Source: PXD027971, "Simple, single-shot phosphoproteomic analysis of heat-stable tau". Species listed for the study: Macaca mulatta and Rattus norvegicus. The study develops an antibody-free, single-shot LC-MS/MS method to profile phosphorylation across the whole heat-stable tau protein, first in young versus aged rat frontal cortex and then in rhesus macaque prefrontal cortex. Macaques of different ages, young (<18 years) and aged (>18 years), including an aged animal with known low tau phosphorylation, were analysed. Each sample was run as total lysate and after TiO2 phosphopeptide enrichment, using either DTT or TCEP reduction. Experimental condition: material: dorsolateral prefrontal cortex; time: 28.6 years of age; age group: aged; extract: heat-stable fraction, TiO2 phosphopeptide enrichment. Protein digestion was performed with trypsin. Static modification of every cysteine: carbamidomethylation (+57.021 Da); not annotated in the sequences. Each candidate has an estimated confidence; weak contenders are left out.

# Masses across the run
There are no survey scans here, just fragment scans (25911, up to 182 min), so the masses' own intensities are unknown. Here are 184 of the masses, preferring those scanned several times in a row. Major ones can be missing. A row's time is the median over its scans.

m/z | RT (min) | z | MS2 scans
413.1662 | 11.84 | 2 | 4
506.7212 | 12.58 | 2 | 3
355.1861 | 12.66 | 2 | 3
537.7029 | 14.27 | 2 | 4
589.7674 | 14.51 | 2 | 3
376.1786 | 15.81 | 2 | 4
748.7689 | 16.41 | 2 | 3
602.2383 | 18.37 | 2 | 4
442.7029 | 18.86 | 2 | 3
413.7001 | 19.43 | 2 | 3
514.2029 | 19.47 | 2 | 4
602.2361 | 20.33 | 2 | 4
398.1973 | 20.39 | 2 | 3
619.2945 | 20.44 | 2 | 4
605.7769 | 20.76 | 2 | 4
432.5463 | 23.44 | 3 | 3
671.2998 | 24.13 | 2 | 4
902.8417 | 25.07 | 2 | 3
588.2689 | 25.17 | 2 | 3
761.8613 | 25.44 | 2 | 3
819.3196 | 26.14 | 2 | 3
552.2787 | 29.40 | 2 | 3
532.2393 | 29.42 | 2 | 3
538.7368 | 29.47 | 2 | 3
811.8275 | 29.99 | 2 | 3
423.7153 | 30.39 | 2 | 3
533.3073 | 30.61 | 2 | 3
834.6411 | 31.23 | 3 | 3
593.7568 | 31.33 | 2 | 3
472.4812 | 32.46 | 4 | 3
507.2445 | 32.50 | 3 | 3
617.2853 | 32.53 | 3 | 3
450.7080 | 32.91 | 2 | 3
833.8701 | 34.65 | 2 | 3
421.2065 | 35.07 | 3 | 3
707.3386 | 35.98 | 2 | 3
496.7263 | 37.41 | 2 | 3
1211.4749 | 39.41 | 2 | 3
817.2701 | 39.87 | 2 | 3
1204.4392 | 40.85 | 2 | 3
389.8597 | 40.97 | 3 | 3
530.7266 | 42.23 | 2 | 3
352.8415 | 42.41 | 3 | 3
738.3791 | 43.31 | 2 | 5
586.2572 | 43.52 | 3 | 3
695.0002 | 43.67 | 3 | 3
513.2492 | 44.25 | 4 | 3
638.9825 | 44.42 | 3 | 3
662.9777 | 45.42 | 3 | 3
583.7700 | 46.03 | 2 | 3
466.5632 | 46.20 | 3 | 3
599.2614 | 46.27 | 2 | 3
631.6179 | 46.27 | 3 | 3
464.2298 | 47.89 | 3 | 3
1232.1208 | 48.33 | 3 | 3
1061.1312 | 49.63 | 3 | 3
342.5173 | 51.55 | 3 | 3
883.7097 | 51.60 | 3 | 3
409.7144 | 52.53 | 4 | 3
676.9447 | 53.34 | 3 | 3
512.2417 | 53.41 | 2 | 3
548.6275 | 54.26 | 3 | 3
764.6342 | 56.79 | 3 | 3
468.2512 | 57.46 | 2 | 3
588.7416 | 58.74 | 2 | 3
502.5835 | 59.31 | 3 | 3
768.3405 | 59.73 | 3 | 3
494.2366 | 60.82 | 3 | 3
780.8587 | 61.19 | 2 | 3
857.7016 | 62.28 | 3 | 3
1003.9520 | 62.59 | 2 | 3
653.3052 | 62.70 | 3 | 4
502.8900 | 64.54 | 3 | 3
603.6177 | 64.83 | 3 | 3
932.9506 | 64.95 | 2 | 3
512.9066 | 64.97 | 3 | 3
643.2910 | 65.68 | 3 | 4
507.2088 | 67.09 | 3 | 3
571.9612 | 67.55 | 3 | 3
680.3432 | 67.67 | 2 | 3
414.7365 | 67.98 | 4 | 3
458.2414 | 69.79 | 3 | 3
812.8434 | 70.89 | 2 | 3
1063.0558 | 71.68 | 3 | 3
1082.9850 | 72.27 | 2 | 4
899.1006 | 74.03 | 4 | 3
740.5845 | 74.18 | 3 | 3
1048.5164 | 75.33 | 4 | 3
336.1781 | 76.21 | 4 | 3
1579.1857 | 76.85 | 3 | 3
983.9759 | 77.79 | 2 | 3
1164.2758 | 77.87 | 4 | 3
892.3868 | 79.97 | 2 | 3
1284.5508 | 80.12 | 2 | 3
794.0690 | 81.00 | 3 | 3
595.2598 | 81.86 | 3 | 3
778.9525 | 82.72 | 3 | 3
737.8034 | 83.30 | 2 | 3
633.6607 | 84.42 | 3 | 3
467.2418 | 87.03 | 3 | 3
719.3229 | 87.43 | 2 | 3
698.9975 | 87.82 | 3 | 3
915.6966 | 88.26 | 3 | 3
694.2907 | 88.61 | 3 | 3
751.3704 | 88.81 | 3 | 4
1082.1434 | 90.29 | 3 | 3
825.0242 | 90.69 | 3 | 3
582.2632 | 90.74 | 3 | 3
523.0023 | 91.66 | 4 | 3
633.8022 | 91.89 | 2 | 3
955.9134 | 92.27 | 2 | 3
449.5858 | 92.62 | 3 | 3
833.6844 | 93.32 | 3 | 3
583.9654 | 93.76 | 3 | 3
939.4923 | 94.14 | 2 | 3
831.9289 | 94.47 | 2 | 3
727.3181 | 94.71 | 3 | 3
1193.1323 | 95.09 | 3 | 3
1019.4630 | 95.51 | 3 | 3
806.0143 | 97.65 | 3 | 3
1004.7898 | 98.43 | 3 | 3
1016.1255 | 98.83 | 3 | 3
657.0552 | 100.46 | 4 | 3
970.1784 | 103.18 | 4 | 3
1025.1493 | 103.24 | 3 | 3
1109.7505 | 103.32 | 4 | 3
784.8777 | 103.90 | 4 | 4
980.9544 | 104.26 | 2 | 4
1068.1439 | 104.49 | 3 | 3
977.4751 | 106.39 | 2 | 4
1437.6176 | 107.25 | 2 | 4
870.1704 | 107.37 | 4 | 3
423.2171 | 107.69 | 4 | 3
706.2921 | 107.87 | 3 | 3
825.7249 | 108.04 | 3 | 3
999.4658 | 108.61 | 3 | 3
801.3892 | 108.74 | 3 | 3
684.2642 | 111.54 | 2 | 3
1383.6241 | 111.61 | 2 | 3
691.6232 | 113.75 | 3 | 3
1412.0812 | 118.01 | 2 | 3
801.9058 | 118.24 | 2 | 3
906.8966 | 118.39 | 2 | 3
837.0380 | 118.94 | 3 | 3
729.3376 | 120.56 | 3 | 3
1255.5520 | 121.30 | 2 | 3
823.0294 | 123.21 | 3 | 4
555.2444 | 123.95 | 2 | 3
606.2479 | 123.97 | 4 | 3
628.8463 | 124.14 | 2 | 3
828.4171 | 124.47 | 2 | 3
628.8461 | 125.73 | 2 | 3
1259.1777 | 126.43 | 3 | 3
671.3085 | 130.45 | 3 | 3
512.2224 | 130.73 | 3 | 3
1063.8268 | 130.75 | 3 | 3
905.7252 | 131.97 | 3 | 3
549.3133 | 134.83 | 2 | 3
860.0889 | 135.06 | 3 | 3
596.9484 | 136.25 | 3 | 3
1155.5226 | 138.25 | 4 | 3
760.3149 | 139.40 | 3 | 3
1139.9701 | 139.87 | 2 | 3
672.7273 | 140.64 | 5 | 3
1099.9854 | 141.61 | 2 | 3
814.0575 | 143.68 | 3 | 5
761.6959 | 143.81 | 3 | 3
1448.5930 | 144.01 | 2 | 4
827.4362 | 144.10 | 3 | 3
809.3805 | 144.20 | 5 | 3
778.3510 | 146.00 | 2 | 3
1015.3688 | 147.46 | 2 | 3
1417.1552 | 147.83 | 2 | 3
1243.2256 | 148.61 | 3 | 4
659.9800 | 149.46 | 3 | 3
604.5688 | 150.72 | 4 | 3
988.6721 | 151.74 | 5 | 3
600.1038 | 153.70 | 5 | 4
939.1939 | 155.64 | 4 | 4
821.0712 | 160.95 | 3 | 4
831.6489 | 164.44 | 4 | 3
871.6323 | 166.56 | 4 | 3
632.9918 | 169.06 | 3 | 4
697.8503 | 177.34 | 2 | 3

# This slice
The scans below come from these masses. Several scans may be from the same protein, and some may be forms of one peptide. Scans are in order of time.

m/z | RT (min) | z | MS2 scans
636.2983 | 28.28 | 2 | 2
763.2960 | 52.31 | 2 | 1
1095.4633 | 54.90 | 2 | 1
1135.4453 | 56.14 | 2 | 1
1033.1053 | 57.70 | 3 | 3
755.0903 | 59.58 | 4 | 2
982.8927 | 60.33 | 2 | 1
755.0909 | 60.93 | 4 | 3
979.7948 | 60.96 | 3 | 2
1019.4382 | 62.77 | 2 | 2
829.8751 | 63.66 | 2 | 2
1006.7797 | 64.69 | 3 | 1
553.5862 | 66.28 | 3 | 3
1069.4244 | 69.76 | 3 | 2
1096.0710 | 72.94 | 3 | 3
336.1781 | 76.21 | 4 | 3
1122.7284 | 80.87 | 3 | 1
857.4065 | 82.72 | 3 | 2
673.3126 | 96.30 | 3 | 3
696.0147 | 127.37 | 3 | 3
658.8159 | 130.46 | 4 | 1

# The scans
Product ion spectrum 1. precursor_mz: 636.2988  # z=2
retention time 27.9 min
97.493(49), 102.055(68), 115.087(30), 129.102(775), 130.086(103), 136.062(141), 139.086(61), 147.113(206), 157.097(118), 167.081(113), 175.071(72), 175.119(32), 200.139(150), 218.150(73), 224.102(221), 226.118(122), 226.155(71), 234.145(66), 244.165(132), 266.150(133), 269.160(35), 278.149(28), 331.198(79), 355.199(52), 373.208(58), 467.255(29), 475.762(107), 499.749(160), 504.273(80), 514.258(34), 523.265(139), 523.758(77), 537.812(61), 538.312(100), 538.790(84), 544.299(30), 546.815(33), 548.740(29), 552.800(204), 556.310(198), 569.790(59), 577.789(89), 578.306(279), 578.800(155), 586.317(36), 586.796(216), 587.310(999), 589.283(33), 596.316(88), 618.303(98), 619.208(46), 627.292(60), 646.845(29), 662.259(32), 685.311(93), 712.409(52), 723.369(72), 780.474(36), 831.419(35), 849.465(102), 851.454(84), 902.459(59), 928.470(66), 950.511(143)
Peptide call: S[+79.9663]PGTHRPPGASK - secure
Peak labels:
y1-H2O+ 129.10
y1-NH3+ 130.09
y1+ 147.11
b2-H3PO4+ 167.08
b3-H3PO4+ 224.10
internal PGA 226.12
y2+ 234.15
y9++ 475.76
y10++ 504.27
b11-H3PO4++ 514.26
y11++ 552.80
y6+ 556.31
prec-H3PO4++ 587.31
b6-H3PO4+ 618.30
prec-H2O++ 627.29
y7+ 712.41
y8+ 849.47
y9+ 950.51

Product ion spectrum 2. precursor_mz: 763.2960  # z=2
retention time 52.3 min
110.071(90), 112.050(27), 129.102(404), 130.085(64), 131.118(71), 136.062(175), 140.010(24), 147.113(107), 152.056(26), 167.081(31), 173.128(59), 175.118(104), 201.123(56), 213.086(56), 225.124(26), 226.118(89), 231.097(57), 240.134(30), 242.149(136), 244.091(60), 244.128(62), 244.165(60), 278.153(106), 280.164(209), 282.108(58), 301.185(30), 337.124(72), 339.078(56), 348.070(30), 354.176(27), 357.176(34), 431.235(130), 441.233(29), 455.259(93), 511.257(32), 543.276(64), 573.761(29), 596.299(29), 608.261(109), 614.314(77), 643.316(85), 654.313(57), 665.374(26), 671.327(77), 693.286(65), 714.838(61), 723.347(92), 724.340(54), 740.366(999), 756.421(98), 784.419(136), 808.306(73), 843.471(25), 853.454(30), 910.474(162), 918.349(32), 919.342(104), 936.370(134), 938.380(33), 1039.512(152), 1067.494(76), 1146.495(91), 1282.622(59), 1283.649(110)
Peptide call: DPS[+79.9663]PIQDGNEDMK - secure
Peak labels:
y1-H2O+ 129.10
y1-NH3+ 130.09
y1+ 147.11
b2+ 213.09
y2+ 278.15
b3-H3PO4+ 282.11
y10++ 573.76
y11-H3PO4++ 608.26
y6+ 693.29
y7+ 808.31
y8-H2O+ 918.35
y8-NH3+ 919.34
y8+ 936.37
y10+ 1146.50

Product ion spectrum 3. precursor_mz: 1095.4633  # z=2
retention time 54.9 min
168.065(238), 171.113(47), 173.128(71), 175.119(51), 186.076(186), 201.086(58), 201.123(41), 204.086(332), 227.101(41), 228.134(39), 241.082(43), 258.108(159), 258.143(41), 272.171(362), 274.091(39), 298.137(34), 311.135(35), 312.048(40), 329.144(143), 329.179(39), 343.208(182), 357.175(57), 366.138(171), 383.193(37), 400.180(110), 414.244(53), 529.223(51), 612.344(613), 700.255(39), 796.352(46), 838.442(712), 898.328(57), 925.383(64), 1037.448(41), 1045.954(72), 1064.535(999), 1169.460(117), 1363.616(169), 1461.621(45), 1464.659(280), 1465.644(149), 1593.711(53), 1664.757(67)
Peptide call: VAGEAAETDS[+79.9663]DPEPEPTAAPR - probable or VAGEAAET[+79.9663]DSDPEPEPTAAPR - outside chance
Peak labels, assuming the first:
b2+ 171.11
y1+ 175.12
internal EA 201.09
internal PE 227.10
b3+ 228.13
internal AGE 258.11
y2+ 272.17
internal AGEA 329.14
a4+ 329.18
y3+ 343.21
b4+ 357.18
y4+ 414.24
y6+ 612.34
y8+ 838.44
y10+ 1064.54
y13-H3PO4+ 1363.62
y14-H3PO4+ 1464.66
y15-H3PO4+ 1593.71

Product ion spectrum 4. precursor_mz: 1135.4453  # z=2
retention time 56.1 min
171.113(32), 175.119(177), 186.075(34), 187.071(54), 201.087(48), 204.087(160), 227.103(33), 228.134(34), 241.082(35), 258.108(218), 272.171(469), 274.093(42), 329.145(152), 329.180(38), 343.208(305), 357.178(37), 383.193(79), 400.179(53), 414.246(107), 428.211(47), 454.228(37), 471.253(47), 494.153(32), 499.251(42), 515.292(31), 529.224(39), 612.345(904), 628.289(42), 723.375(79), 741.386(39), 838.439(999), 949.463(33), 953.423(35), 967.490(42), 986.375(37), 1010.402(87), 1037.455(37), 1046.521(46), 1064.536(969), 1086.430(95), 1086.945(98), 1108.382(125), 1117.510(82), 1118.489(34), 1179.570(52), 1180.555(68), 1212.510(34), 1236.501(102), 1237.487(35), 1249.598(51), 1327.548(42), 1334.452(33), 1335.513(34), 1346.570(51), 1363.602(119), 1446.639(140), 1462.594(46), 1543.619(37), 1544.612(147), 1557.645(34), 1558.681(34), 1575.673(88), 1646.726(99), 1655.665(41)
Relative to scan 3, the neutral mass is about 79.96 Da heavier. Recurring here: scan 3's b4+, y1+, y2+, y3+, y4+, y6+, y8+ and y10+.
Peptide call: VAGEAAET[+79.9663]DS[+79.9663]DPEPEPTAAPR - secure
Peak labels:
b2+ 171.11
y1+ 175.12
internal GE 187.07
internal EA 201.09
internal PE 227.10
b3+ 228.13
internal AGE 258.11
y2+ 272.17
internal AGEA 329.15
a4+ 329.18
y3+ 343.21
b4+ 357.18
y4+ 414.25
b5+ 428.21
a6+ 471.25
b6+ 499.25
y5+ 515.29
y6+ 612.35
b7+ 628.29
y7-H2O+ 723.38
y7+ 741.39
y8+ 838.44
y9-H2O+ 949.46
y9+ 967.49
y10-H2O+ 1046.52
y10+ 1064.54
b11-H3PO4+ 1108.38
y11+ 1179.57
y12+ 1346.57
y13-H3PO4+ 1363.60
y14-H3PO4+ 1544.61

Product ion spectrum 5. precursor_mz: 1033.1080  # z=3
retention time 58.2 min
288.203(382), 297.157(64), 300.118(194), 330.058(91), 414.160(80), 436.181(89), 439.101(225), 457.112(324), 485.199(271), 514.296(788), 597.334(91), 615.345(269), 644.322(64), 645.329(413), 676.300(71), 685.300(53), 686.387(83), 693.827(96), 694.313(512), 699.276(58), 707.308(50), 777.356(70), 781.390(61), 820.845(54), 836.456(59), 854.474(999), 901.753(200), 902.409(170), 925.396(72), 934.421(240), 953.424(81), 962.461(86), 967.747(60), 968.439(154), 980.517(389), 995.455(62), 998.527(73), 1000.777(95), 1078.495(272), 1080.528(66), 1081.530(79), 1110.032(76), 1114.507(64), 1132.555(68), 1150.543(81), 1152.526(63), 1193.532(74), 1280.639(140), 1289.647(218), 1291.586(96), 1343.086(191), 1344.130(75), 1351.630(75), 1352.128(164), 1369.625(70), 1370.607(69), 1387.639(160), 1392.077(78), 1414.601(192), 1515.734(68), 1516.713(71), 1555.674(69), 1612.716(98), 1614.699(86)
Peptide call: AQPSDNAPAKGNKS[+79.9663]PS[+79.9663]PPDGS[+79.9663]PAATPEIR - favoured or AQPS[+79.9663]DNAPAKGNKSPS[+79.9663]PPDGS[+79.9663]PAATPEIR - outside chance
Peak labels, assuming the first:
y2+ 288.20
b3+ 297.16
internal PSD 300.12
internal PSDN 414.16
internal PSDNA 485.20
y4+ 514.30
y5-H2O+ 597.33
y5+ 615.35
y13-H3PO4++ 645.33
y13-H2O++ 685.30
y6+ 686.39
y13++ 694.31
y15-H3PO4++ 777.36
y8-H2O+ 836.46
y8+ 854.47
b10-H2O+ 962.46
y10-H3PO4+ 980.52
y10+ 1078.50
y11+ 1193.53
y13-H3PO4+ 1289.65
y13-H2O+ 1369.63
y13-NH3+ 1370.61
y13+ 1387.64
y26-H2O++ 1392.08
b16-H3PO4+ 1612.72

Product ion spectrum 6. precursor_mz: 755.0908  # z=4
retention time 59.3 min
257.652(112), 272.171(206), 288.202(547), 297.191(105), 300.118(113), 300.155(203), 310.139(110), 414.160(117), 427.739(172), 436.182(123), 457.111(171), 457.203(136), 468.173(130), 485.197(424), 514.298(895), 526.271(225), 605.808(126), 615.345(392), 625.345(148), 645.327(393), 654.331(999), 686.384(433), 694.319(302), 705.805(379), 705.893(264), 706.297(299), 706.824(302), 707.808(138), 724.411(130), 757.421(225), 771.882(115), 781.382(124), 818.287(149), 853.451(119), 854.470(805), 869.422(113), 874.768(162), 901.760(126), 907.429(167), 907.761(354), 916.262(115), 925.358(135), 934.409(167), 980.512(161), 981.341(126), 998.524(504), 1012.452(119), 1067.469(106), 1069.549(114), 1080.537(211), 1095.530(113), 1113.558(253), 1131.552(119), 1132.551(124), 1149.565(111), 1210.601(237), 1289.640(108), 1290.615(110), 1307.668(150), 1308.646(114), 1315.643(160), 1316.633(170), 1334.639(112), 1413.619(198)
Peptide call: AQPSDNAPAKGNKS[+79.9663]PS[+79.9663]PPDGSPAATPEIR - uncertain or AQPS[+79.9663]DNAPAKGNKS[+79.9663]PSPPDGSPAATPEIR - outside chance or AQPS[+79.9663]DNAPAKGNKSPS[+79.9663]PPDGSPAATPEIR - outside chance
Peak labels, assuming the first:
y4++ 257.65
y2+ 288.20
internal PAK 297.19
internal PSD 300.12
internal PPD 310.14
internal PSDN 414.16
y8++ 427.74
internal PSDNA 485.20
y4+ 514.30
y12++ 605.81
y5+ 615.35
y13-H2O++ 645.33
y13++ 654.33
y6+ 686.38
y7+ 757.42
y8+ 854.47
y10-H2O+ 980.51
y10+ 998.52
y11-H2O+ 1095.53
y11+ 1113.56
y12+ 1210.60
y13-H2O+ 1289.64
y13+ 1307.67
b28-NH3++ 1413.62

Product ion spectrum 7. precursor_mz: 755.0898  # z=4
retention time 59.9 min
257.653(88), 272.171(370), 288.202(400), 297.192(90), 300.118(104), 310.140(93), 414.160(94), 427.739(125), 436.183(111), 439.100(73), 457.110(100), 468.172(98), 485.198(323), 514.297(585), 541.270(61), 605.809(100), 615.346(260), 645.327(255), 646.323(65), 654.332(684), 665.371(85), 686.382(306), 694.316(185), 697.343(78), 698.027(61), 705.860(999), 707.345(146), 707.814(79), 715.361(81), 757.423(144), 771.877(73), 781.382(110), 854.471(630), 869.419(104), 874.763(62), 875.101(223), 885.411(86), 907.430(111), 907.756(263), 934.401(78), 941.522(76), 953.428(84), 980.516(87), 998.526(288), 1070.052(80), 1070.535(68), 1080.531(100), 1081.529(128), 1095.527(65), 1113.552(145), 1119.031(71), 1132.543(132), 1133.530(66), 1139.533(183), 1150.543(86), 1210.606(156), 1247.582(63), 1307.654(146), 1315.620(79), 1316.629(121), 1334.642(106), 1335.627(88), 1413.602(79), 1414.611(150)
Peptide call: AQPS[+79.9663]DNAPAKGNKS[+79.9663]PSPPDGSPAATPEIR - uncertain or AQPSDNAPAKGNKS[+79.9663]PS[+79.9663]PPDGSPAATPEIR - outside chance or AQPS[+79.9663]DNAPAKGNKSPS[+79.9663]PPDGSPAATPEIR - outside chance
Peak labels, assuming the first:
y4++ 257.65
y2+ 288.20
internal PAK 297.19
internal PPD 310.14
y8++ 427.74
y4+ 514.30
y12++ 605.81
y5+ 615.35
y13-H2O++ 645.33
y13++ 654.33
y6+ 686.38
y7+ 757.42
y8+ 854.47
y17-NH3++ 885.41
y10-H2O+ 980.52
y10+ 998.53
y11+ 1113.55
y22-NH3++ 1119.03
b12-H3PO4+ 1133.53
y12+ 1210.61
y13+ 1307.65
b28-NH3++ 1413.60

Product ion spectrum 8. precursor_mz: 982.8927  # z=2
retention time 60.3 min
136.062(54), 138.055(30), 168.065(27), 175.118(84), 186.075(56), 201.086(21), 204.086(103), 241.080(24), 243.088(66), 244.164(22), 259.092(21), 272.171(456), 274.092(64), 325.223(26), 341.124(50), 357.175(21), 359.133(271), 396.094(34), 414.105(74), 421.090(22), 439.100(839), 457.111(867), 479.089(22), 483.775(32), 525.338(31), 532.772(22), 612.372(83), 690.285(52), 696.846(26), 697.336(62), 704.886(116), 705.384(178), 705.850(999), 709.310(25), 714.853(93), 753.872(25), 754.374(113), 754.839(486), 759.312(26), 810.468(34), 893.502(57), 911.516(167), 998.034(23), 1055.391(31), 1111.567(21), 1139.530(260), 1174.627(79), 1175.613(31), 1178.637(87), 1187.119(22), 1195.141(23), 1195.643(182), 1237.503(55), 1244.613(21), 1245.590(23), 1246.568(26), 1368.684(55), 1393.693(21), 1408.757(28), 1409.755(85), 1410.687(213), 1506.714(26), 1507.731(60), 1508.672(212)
Peptide call: MASS[+79.9663]ASLET[+79.9663]MVPPACPR - uncertain or MAS[+79.9663]SASLET[+79.9663]MVPPACPR - outside chance
Peak labels, assuming the first:
y1+ 175.12
y2+ 272.17
b4-H3PO4+ 359.13
b4-H2O+ 439.10
b4+ 457.11
y6+ 697.34
y13-H3PO4++ 705.85
y13++ 754.84
y10-H3PO4+ 1139.53
y10+ 1237.50
y13-H3PO4+ 1410.69
y13+ 1508.67

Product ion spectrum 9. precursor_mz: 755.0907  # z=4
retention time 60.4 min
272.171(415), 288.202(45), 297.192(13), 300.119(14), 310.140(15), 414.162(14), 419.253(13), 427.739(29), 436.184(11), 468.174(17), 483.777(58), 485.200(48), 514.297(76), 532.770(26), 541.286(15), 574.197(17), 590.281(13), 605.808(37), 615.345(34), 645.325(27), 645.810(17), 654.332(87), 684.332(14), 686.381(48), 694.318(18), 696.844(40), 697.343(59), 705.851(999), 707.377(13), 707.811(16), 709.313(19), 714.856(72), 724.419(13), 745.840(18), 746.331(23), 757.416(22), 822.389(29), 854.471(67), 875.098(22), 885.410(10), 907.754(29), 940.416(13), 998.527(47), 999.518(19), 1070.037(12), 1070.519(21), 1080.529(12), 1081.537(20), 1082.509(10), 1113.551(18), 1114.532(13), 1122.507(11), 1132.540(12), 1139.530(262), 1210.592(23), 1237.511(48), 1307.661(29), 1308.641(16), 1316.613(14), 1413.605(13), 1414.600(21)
Peptide call: AQPSDNAPAKGNKS[+79.9663]PS[+79.9663]PPDGSPAATPEIR - uncertain or AQPS[+79.9663]DNAPAKGNKS[+79.9663]PSPPDGSPAATPEIR - outside chance or AQPS[+79.9663]DNAPAKGNKSPS[+79.9663]PPDGSPAATPEIR - outside chance
Peak labels, assuming the first:
y2+ 288.20
internal PAK 297.19
internal PSD 300.12
internal PPD 310.14
internal PSDN 414.16
y8++ 427.74
internal PSDNA 485.20
y4+ 514.30
y12++ 605.81
y5+ 615.35
y13-H2O++ 645.33
y13++ 654.33
y6+ 686.38
y21+++ 746.33
y7+ 757.42
y8+ 854.47
y10+ 998.53
y11+ 1113.55
y13+ 1307.66
b28-NH3++ 1413.61

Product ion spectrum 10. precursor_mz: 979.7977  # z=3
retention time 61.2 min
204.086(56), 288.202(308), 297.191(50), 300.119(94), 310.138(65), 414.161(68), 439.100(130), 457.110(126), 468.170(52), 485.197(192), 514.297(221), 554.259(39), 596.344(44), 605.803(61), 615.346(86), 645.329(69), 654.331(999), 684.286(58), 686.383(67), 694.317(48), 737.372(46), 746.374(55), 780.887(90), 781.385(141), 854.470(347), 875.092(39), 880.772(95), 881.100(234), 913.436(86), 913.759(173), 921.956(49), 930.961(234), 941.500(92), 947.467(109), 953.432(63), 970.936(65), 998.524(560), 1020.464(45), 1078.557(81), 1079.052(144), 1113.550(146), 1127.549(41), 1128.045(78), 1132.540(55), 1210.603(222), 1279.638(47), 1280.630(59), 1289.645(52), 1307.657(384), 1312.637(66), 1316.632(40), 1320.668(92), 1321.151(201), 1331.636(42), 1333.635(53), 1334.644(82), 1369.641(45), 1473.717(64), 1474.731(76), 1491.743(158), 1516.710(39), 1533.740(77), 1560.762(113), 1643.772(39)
Peptide call: AQPSDNAPAKGNKS[+79.9663]PSPPDGSPAATPEIR - probable or AQPSDNAPAKGNKSPS[+79.9663]PPDGSPAATPEIR - outside chance
Peak labels, assuming the first:
y2+ 288.20
internal PAK 297.19
internal PSD 300.12
internal PPD 310.14
internal PSDN 414.16
internal PSDNA 485.20
y4+ 514.30
y12++ 605.80
y5+ 615.35
y13-H2O++ 645.33
y13++ 654.33
b7+ 684.29
y6+ 686.38
y15-H2O++ 737.37
y15++ 746.37
y16-H3PO4++ 780.89
y16-H3PO4++ isotope 781.39
y8+ 854.47
y9+ 941.50
y19-NH3++ 970.94
y10+ 998.52
b11-NH3+ 1020.46
y22-H3PO4++ 1078.56
y22-H3PO4++ isotope 1079.05
y11+ 1113.55
y22++ 1127.55
y22++ isotope 1128.05
y12+ 1210.60
b13+ 1279.64
y13-H2O+ 1289.65
y13+ 1307.66
y27++ 1369.64
y15-H2O+ 1473.72
y15-H2O+ isotope 1474.73
y15+ 1491.74
y16-H3PO4+ 1560.76

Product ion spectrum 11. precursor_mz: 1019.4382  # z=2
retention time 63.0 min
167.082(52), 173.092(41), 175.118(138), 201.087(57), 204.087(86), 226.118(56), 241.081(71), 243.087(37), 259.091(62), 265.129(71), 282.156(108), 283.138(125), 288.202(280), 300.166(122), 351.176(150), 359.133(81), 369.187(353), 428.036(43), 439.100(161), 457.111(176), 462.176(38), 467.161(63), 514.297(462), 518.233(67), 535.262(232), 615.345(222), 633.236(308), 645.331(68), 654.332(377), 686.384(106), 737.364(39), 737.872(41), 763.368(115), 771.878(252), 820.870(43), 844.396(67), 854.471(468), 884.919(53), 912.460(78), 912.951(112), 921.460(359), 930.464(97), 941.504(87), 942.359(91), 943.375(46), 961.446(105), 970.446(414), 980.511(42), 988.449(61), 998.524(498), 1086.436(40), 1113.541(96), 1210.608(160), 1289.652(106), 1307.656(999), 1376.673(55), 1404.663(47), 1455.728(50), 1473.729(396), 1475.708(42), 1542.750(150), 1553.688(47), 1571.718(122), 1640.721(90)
Against scan 10, the neutral mass is about 899.51 Da lighter. Shared peaks include scan 10's y6+, y8+, y9+, y10+, y11+, y12+, y13+ and y13++.
Peptide call: GNKS[+79.9663]PS[+79.9663]PPDGSPAATPEIR - secure
Peak labels:
internal AT 173.09
y1+ 175.12
b3-H2O+ 282.16
b3-NH3+ 283.14
y2+ 288.20
b3+ 300.17
b4-H3PO4+ 369.19
b4+ 467.16
y4+ 514.30
y5+ 615.35
b6-H3PO4+ 633.24
y13-H2O++ 645.33
y13++ 654.33
y6+ 686.38
y15-H3PO4++ 737.36
y15-H3PO4++ isotope 737.87
y16-H3PO4++ 820.87
y8+ 854.47
y17-H3PO4++ 884.92
y9+ 941.50
prec-H3PO4++ 970.45
y10-H2O+ 980.51
y10+ 998.52
y11+ 1113.54
y12+ 1210.61
y13-H2O+ 1289.65
y13+ 1307.66
y14-H3PO4+ 1376.67
y15-H3PO4+ 1473.73
y15-H2O+ 1553.69
y15+ 1571.72
y16-H3PO4+ 1640.72

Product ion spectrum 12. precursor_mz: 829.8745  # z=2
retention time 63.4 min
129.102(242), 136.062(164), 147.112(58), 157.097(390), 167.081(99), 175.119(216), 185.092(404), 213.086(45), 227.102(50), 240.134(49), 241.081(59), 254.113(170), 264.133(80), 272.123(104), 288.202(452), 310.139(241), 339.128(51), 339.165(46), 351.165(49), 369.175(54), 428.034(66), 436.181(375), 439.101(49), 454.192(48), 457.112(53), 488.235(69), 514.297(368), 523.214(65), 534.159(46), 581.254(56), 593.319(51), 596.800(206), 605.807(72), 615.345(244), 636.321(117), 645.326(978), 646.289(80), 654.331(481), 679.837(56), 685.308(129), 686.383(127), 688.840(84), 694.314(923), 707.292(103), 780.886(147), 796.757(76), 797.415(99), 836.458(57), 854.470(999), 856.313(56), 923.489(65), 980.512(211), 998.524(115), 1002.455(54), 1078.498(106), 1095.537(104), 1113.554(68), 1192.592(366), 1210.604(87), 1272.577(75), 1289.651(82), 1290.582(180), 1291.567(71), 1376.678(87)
Relative to scan 11, this peptide measures about 379.13 Da lighter. The peaks in common include scan 11's y1+, y2+, y4+, y5+, y6+ and y8+.
Peptide call: SPSPPDGS[+79.9663]PAATPEIR - secure
Peak labels:
a2+ 157.10
b2-H2O+ 167.08
y1+ 175.12
b2+ 185.09
internal PD 213.09
internal PE 227.10
internal PAA 240.13
b3-H2O+ 254.11
b3+ 272.12
y2+ 288.20
internal PPD 310.14
b4-H2O+ 351.17
b4+ 369.18
y4+ 514.30
internal PPDGS[+79.9663] 534.16
b6+ 581.25
y12-H3PO4++ 596.80
y5+ 615.35
y13-H3PO4++ 645.33
y13-H2O++ 685.31
y6+ 686.38
y14-H3PO4++ 688.84
y13++ 694.31
b8-H3PO4+ 707.29
prec-H3PO4++ 780.89
y8-H2O+ 836.46
y8+ 854.47
y9-H3PO4+ 923.49
y10-H3PO4+ 980.51
y10+ 1078.50
y11-H3PO4+ 1095.54
y12-H3PO4+ 1192.59
y13-H3PO4+ 1289.65
y14-H3PO4+ 1376.68

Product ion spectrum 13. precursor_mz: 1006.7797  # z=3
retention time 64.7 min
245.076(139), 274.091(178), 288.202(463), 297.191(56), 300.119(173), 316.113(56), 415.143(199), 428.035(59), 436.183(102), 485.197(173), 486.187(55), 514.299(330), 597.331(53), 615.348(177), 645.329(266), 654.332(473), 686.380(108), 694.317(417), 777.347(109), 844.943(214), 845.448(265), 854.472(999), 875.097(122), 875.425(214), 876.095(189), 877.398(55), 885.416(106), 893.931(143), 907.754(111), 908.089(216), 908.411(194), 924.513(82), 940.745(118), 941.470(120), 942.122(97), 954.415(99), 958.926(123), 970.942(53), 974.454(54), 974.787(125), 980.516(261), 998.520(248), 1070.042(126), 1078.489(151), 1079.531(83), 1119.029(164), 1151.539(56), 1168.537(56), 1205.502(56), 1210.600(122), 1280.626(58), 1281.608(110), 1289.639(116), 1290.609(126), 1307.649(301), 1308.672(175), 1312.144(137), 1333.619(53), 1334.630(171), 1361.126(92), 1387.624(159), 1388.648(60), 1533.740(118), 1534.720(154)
Peptide call: AQPSDNAPAKGNKSPS[+79.9663]PPDGS[+79.9663]PAATPEIR at M+1 - favoured or AQPSDNAPAKGNKS[+79.9663]PSPPDGS[+79.9663]PAATPEIR at M+1 - outside chance or AQPSDNAPAKGNKS[+79.9663]PS[+79.9663]PPDGSPAATPEIR at M+1 - outside chance
Peak labels, assuming the first:
y2+ 288.20
internal PAK 297.19
internal PSD 300.12
internal PSDNA 485.20
y4+ 514.30
y5-H2O+ 597.33
y5+ 615.35
y13-H3PO4++ 645.33
y6+ 686.38
y13++ 694.32
y15-H3PO4++ 777.35
y8+ 854.47
y10-H3PO4+ 980.52
y10+ 1078.49
b12+ 1151.54
y13-H3PO4+ 1289.64
y13+ 1387.62

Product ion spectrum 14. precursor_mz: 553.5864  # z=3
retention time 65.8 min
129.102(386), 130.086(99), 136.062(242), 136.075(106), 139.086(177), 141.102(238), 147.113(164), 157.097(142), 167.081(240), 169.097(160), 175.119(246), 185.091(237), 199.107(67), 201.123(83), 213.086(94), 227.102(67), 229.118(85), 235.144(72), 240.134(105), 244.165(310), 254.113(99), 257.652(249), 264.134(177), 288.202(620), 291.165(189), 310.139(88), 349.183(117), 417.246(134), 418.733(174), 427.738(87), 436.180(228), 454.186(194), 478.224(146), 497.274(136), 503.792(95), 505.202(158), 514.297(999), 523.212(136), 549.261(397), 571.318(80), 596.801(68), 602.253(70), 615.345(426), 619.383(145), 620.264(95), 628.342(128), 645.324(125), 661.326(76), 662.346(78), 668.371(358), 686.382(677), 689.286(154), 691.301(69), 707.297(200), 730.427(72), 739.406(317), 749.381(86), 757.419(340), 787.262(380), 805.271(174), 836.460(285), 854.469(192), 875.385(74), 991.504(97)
The same neutral mass as scan 12, at another charge, but 2 min later. Recurring here: scan 12's b2+, y1+, y2+, y4+, y5+, y6+ and y8+.
Peptide call: SPSPPDGS[+79.9663]PAATPEIR - uncertain or SPS[+79.9663]PPDGSPAATPEIR - outside chance or S[+79.9663]PSPPDGSPAATPEIR - outside chance
Peak labels, assuming the first:
internal PA-CO 141.10
a2+ 157.10
b2-H2O+ 167.08
internal PA 169.10
y1+ 175.12
b2+ 185.09
internal TP 199.11
internal PD 213.09
internal PE 227.10
internal PAA 240.13
b3-H2O+ 254.11
y4++ 257.65
y2+ 288.20
internal PPD 310.14
y3+ 417.25
y8-H2O++ 418.73
y8++ 427.74
y4-NH3+ 497.27
y4+ 514.30
y12-H3PO4++ 596.80
y5+ 615.35
b7-H2O+ 620.26
y13-H3PO4++ 645.32
y6-H2O+ 668.37
y6+ 686.38
b8-H3PO4+ 707.30
y7-H2O+ 739.41
y7+ 757.42
b8-H2O+ 787.26
b8+ 805.27
y8-H2O+ 836.46
y8+ 854.47
b10-H3PO4+ 875.39

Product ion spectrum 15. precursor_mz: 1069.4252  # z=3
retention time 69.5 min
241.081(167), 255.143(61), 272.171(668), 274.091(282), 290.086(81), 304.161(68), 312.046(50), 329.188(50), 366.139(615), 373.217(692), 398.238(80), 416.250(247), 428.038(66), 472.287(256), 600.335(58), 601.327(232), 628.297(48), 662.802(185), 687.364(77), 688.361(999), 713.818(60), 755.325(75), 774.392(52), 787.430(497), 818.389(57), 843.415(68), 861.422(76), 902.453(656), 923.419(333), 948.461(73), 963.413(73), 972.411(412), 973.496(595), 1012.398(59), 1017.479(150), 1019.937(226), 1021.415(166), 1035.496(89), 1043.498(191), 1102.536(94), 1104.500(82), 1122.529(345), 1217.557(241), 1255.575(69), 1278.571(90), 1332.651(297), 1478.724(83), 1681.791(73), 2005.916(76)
Peptide call: KVTSPSSSSSSSSSDS[+79.9663]ES[+79.9663]DDEADVSEVTPR - outside chance or KVTSPSSSSSSSSS[+79.9663]DSES[+79.9663]DDEADVSEVTPR - outside chance or KVTSPSSSSSSSSS[+79.9663]DS[+79.9663]ESDDEADVSEVTPR - outside chance or KVTSPSSSSSSSS[+79.9663]SDSES[+79.9663]DDEADVSEVTPR - outside chance
Peak labels, assuming the first:
y2-NH3+ 255.14
y2+ 272.17
y3+ 373.22
b4-H2O+ 398.24
b4+ 416.25
y4+ 472.29
b6+ 600.34
y5+ 601.33
b7+ 687.36
y6+ 688.36
b8+ 774.39
y7+ 787.43
b9-H2O+ 843.42
b9+ 861.42
y8+ 902.45
b10+ 948.46
y9+ 973.50
b11-H2O+ 1017.48
b11+ 1035.50
y10+ 1102.54
b12-H2O+ 1104.50
b12+ 1122.53
y11+ 1217.56
b14-H2O+ 1278.57

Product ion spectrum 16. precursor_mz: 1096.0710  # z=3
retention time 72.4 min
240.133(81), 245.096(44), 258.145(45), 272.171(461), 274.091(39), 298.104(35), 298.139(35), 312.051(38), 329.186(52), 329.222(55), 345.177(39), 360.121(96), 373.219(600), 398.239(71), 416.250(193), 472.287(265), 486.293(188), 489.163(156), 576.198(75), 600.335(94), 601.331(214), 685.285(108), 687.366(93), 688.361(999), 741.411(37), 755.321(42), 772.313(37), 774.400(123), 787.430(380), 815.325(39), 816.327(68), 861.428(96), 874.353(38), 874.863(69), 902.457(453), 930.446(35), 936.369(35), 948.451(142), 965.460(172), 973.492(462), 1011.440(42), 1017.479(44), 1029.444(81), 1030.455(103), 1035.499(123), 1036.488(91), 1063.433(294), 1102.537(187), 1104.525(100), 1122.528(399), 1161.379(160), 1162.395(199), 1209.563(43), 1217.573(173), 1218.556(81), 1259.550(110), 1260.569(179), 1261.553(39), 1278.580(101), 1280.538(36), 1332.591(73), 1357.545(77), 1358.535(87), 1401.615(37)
Peptide call: KVTSPSSSSSSSSS[+79.9663]DS[+79.9663]ES[+79.9663]DDEADVSEVTPR - favoured or KVTSPSSSSSSSS[+79.9663]SDS[+79.9663]ES[+79.9663]DDEADVSEVTPR - outside chance or KVTSPSSSSSSS[+79.9663]SSDS[+79.9663]ES[+79.9663]DDEADVSEVTPR - outside chance
Peak labels, assuming the first:
y2+ 272.17
b3+ 329.22
y3+ 373.22
b4-H2O+ 398.24
b4+ 416.25
y4+ 472.29
b6+ 600.34
y5+ 601.33
b7+ 687.37
y6+ 688.36
b8+ 774.40
y7+ 787.43
b9+ 861.43
y8+ 902.46
b10-H2O+ 930.45
y9+ 973.49
b11-H2O+ 1017.48
b11+ 1035.50
y10+ 1102.54
b12-H2O+ 1104.53
b12+ 1122.53
b13+ 1209.56
y11+ 1217.57
b14-H3PO4+ 1278.58
y12+ 1332.59
b14-H2O+ 1358.54
y13-H3PO4+ 1401.62

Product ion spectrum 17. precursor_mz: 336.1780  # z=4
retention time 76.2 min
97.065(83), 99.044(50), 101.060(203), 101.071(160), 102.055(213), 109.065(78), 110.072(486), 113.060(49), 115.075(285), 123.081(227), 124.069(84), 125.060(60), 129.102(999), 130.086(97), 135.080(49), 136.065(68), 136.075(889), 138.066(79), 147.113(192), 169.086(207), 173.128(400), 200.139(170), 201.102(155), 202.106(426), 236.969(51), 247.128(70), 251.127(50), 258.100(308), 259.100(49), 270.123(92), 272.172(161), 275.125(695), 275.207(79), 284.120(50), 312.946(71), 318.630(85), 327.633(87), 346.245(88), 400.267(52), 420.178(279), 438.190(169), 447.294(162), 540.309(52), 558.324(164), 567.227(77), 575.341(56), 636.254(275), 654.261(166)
Peptide call: HHYESLQTAKK - secure
Peak labels:
immonium Q 101.07
immonium E 102.06
immonium H 110.07
y1-H2O+ 129.10
y1-NH3+ 130.09
immonium Y 136.08
b2++ 138.07
y1+ 147.11
internal AK 200.14
a2+ 247.13
b2+ 275.13
y2+ 275.21
b4++ 284.12
b5-H2O++ 318.63
b5++ 327.63
y3+ 346.25
b3-H2O+ 420.18
b3+ 438.19
y4+ 447.29
y5-NH3+ 558.32
b4+ 567.23
y5+ 575.34
b5-H2O+ 636.25
b5+ 654.26

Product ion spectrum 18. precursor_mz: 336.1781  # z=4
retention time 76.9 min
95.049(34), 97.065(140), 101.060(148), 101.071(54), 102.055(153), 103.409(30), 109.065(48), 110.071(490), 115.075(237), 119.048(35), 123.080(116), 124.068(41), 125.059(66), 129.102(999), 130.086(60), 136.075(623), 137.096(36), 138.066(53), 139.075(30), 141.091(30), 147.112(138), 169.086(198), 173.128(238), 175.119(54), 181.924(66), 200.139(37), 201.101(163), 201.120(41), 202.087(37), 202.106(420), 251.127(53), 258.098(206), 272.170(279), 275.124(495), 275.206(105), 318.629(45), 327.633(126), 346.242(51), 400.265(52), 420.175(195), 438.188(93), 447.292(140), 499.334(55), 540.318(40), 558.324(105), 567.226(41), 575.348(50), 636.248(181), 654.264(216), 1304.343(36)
Same precursor as scan 17. Shared peaks include scan 17's b4+, b5+, b5++, y1+, y2+, y3+, y4+ and y5+.
Peptide call: HHYESLQTAKK - secure
Peak labels:
immonium Q 101.07
immonium E 102.06
immonium H 110.07
y1-H2O+ 129.10
y1-NH3+ 130.09
immonium Y 136.08
b2++ 138.07
y1+ 147.11
internal AK 200.14
b2+ 275.12
y2+ 275.21
b5-H2O++ 318.63
b5++ 327.63
y3+ 346.24
b3-H2O+ 420.18
b3+ 438.19
y4+ 447.29
y5-NH3+ 558.32
b4+ 567.23
y5+ 575.35
b5-H2O+ 636.25
b5+ 654.26

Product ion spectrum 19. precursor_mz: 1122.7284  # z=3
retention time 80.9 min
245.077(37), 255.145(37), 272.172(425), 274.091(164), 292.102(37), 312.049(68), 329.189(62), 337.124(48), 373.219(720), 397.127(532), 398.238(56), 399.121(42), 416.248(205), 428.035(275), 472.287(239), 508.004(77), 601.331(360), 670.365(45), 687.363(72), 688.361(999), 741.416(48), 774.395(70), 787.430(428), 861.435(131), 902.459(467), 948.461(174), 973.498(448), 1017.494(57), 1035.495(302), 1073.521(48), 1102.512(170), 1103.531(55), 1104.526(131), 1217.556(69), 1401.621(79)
Peptide call: KVTSPSSSSSSS[+79.9663]SS[+79.9663]DS[+79.9663]ES[+79.9663]DDEADVSEVTPR - outside chance or KVTSPSSSSSSSS[+79.9663]S[+79.9663]DS[+79.9663]ES[+79.9663]DDEADVSEVTPR - outside chance or KVTSPSSSSSSS[+79.9663]S[+79.9663]S[+79.9663]DSES[+79.9663]DDEADVSEVTPR - outside chance or KVTSPSSSSSSS[+79.9663]S[+79.9663]SDS[+79.9663]ES[+79.9663]DDEADVSEVTPR - outside chance
Peak labels, assuming the first:
internal DE 245.08
y2-NH3+ 255.15
y2+ 272.17
y3+ 373.22
b4-H2O+ 398.24
b4+ 416.25
y4+ 472.29
y5+ 601.33
b7+ 687.36
y6+ 688.36
b8+ 774.40
y7+ 787.43
b9+ 861.44
y8+ 902.46
b10+ 948.46
y9+ 973.50
b11-H2O+ 1017.49
b11+ 1035.50
b12-H3PO4+ 1104.53
y11+ 1217.56
y13-H3PO4+ 1401.62

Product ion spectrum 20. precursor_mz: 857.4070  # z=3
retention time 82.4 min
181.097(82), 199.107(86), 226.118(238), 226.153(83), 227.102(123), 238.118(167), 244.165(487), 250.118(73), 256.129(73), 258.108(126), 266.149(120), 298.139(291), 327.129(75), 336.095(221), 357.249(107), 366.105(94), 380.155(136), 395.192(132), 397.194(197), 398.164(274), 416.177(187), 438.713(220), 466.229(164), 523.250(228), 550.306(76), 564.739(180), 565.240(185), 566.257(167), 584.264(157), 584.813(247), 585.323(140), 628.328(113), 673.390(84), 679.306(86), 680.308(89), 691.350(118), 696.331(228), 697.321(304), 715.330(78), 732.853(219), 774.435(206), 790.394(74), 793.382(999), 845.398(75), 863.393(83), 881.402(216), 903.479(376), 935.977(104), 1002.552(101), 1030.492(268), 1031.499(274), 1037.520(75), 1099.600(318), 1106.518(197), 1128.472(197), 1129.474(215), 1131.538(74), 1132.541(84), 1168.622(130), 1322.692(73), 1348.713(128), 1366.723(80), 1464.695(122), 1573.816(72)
Peptide call: EGAASPAPEAPQPTS[+79.9663]PVETSTQLPK - secure
Peak labels:
y2-H2O+ 226.15
internal ASP-H2O 238.12
y2+ 244.17
internal ASP 256.13
b3+ 258.11
internal PAP 266.15
internal APE 298.14
y3+ 357.25
internal PTS[+79.9663] 366.11
internal PAPE 395.19
b5-H2O+ 398.16
b5+ 416.18
internal PAPEA 466.23
internal PEAPQ 523.25
y10++ 550.31
b7-H2O+ 566.26
b7+ 584.26
y11-H3PO4++ 584.81
y6+ 673.39
y13++ 732.85
y7+ 774.44
y15++ 845.40
b10-H2O+ 863.39
b10+ 881.40
y8+ 903.48
y9+ 1002.55
y10+ 1099.60
b12+ 1106.52
y11-H3PO4+ 1168.62
y13-H3PO4+ 1366.72
y13+ 1464.70

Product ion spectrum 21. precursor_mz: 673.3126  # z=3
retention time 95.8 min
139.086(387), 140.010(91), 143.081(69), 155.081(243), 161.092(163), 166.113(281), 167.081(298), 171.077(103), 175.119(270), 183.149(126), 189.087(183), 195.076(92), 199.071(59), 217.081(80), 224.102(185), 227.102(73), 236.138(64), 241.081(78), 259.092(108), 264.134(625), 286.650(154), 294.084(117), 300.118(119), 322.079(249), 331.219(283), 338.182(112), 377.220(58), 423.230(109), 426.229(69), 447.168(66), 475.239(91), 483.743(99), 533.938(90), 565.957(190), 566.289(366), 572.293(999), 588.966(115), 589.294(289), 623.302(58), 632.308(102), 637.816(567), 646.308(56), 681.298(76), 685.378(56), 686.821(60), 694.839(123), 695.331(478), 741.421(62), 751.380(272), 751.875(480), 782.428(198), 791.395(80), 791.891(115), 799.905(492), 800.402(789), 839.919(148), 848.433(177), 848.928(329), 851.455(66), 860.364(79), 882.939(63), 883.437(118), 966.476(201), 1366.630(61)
Peptide call: not identified

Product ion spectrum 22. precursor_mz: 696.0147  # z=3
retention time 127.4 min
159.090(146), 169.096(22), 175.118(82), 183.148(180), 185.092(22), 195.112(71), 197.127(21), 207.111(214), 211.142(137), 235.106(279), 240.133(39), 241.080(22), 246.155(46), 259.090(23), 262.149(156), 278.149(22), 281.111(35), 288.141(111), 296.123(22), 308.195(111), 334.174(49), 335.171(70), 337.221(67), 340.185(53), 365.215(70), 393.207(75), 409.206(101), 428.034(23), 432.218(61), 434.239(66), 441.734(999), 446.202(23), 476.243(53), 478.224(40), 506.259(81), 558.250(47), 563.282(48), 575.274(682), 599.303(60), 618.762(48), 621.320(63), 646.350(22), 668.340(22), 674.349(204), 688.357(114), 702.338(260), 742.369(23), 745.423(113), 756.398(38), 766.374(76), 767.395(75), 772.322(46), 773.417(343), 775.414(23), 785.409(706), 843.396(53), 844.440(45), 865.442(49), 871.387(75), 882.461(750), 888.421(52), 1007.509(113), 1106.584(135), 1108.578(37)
Peptide call: AYVPLES[+79.9663]PPAVPPLPSESR - secure
Peak labels:
internal PA 169.10
y1+ 175.12
internal PL-CO 183.15
internal PS 185.09
internal PP 195.11
internal VP 197.13
a2+ 207.11
internal PL 211.14
b2+ 235.11
y2+ 262.15
y5++ 288.14
internal PPL 308.20
b3+ 334.17
internal PLE 340.19
internal PPAV 365.22
y7++ 393.21
y8++ 441.73
y4+ 478.22
y5-NH3+ 558.25
y5+ 575.27
internal PPLPSE 621.32
y6+ 688.36
b7-H3PO4+ 742.37
y7-H2O+ 767.40
y7+ 785.41
y8-NH3+ 865.44
y8+ 882.46
b10-H3PO4+ 1007.51
b11-H3PO4+ 1106.58

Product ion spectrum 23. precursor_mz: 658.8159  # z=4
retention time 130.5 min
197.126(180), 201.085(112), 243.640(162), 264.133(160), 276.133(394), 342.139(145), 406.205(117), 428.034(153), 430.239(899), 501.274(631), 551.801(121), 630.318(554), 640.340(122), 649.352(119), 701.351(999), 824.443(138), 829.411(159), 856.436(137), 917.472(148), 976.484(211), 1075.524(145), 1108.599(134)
Peptide call: S[+79.9663]NSAPLIHGLSDTSPVFQAEAPSAR - outside chance or SNSAPLIHGLSDTS[+79.9663]PVFQAEAPSAR - outside chance or SNS[+79.9663]APLIHGLSDTSPVFQAEAPSAR - outside chance or SNSAPLIHGLS[+79.9663]DTSPVFQAEAPSAR - outside chance
Peak labels, assuming the first:
internal PV 197.13
internal AE 201.09
internal FQ 276.13
b4-H3PO4+ 342.14
y8-H2O++ 406.21
y4+ 430.24
y5+ 501.27
y6+ 630.32
y7+ 701.35
y8+ 829.41
y9+ 976.48

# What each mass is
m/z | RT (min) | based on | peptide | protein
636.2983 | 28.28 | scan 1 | S[+79.9663]PGTHRPPGASK | CCDC9
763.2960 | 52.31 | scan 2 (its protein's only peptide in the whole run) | DPS[+79.9663]PIQDGNEDMK | CAMK4 (rests on one peptide)
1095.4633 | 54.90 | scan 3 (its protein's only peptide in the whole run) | VAGEAAETDS[+79.9663]DPEPEPTAAPR (site uncertain) | BLOC1S3 (rests on one peptide)
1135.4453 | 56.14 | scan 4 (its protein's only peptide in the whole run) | VAGEAAET[+79.9663]DS[+79.9663]DPEPEPTAAPR | BLOC1S3 (rests on one peptide)
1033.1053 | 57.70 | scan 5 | AQPSDNAPAKGNKS[+79.9663]PS[+79.9663]PPDGS[+79.9663]PAATPEIR (site uncertain) | Myc box-dependent-interacting protein 1 (G7NB43)
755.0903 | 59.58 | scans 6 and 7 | AQPSDNAPAKGNKS[+79.9663]PS[+79.9663]PPDGSPAATPEIR (site uncertain) | Myc box-dependent-interacting protein 1 (G7NB43)
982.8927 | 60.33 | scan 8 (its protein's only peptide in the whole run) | MASS[+79.9663]ASLET[+79.9663]MVPPACPR (site uncertain) | FEZF2 (rests on one peptide)
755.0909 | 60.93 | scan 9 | AQPSDNAPAKGNKS[+79.9663]PS[+79.9663]PPDGSPAATPEIR (site uncertain) | Myc box-dependent-interacting protein 1 (G7NB43)
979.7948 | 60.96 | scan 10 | AQPSDNAPAKGNKS[+79.9663]PSPPDGSPAATPEIR (site uncertain) | Myc box-dependent-interacting protein 1 (G7NB43)
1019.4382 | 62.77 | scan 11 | GNKS[+79.9663]PS[+79.9663]PPDGSPAATPEIR | Myc box-dependent-interacting protein 1 (G7NB43)
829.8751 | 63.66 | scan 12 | SPSPPDGS[+79.9663]PAATPEIR | Myc box-dependent-interacting protein 1 (G7NB43)
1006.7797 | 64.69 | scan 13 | AQPSDNAPAKGNKSPS[+79.9663]PPDGS[+79.9663]PAATPEIR at M+1 (site uncertain) | Myc box-dependent-interacting protein 1 (G7NB43)
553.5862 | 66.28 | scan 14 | SPSPPDGS[+79.9663]PAATPEIR (site uncertain) | Myc box-dependent-interacting protein 1 (G7NB43)
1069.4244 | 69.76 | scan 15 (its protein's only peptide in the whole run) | KVTSPSSSSSSSSSDS[+79.9663]ES[+79.9663]DDEADVSEVTPR (only a guess) | NDUFV3, if the peptide is right (rests on one peptide)
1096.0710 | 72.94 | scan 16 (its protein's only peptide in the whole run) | KVTSPSSSSSSSSS[+79.9663]DS[+79.9663]ES[+79.9663]DDEADVSEVTPR (site uncertain) | NDUFV3 (rests on one peptide)
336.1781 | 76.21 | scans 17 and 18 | HHYESLQTAKK | Myc box-dependent-interacting protein 1 (G7NB43)
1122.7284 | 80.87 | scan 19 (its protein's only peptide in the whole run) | KVTSPSSSSSSS[+79.9663]SS[+79.9663]DS[+79.9663]ES[+79.9663]DDEADVSEVTPR (site uncertain) | NDUFV3 (rests on one peptide)
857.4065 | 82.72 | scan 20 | EGAASPAPEAPQPTS[+79.9663]PVETSTQLPK | CCDC9
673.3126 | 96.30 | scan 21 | unassigned | -
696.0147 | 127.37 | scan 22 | AYVPLES[+79.9663]PPAVPPLPSESR | PLEKHA6
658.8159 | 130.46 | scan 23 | S[+79.9663]NSAPLIHGLSDTSPVFQAEAPSAR (site uncertain) | FAM122A

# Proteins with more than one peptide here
- Scans 1 and 20: 2 peptides of Coiled-coil domain containing 9 (CCDC9, A0A5F7ZUE4). These scans cover residues 80-91 and 372-396 of its 585 residues.
- Scans 5, 6, 7, 9, 10, 11, 12, 13, 14, 17 and 18: 4 peptides of Myc box-dependent-interacting protein 1 (EGK_05768, G7NB43). These scans cover residues 155-165 and 283-311 of its 593 residues.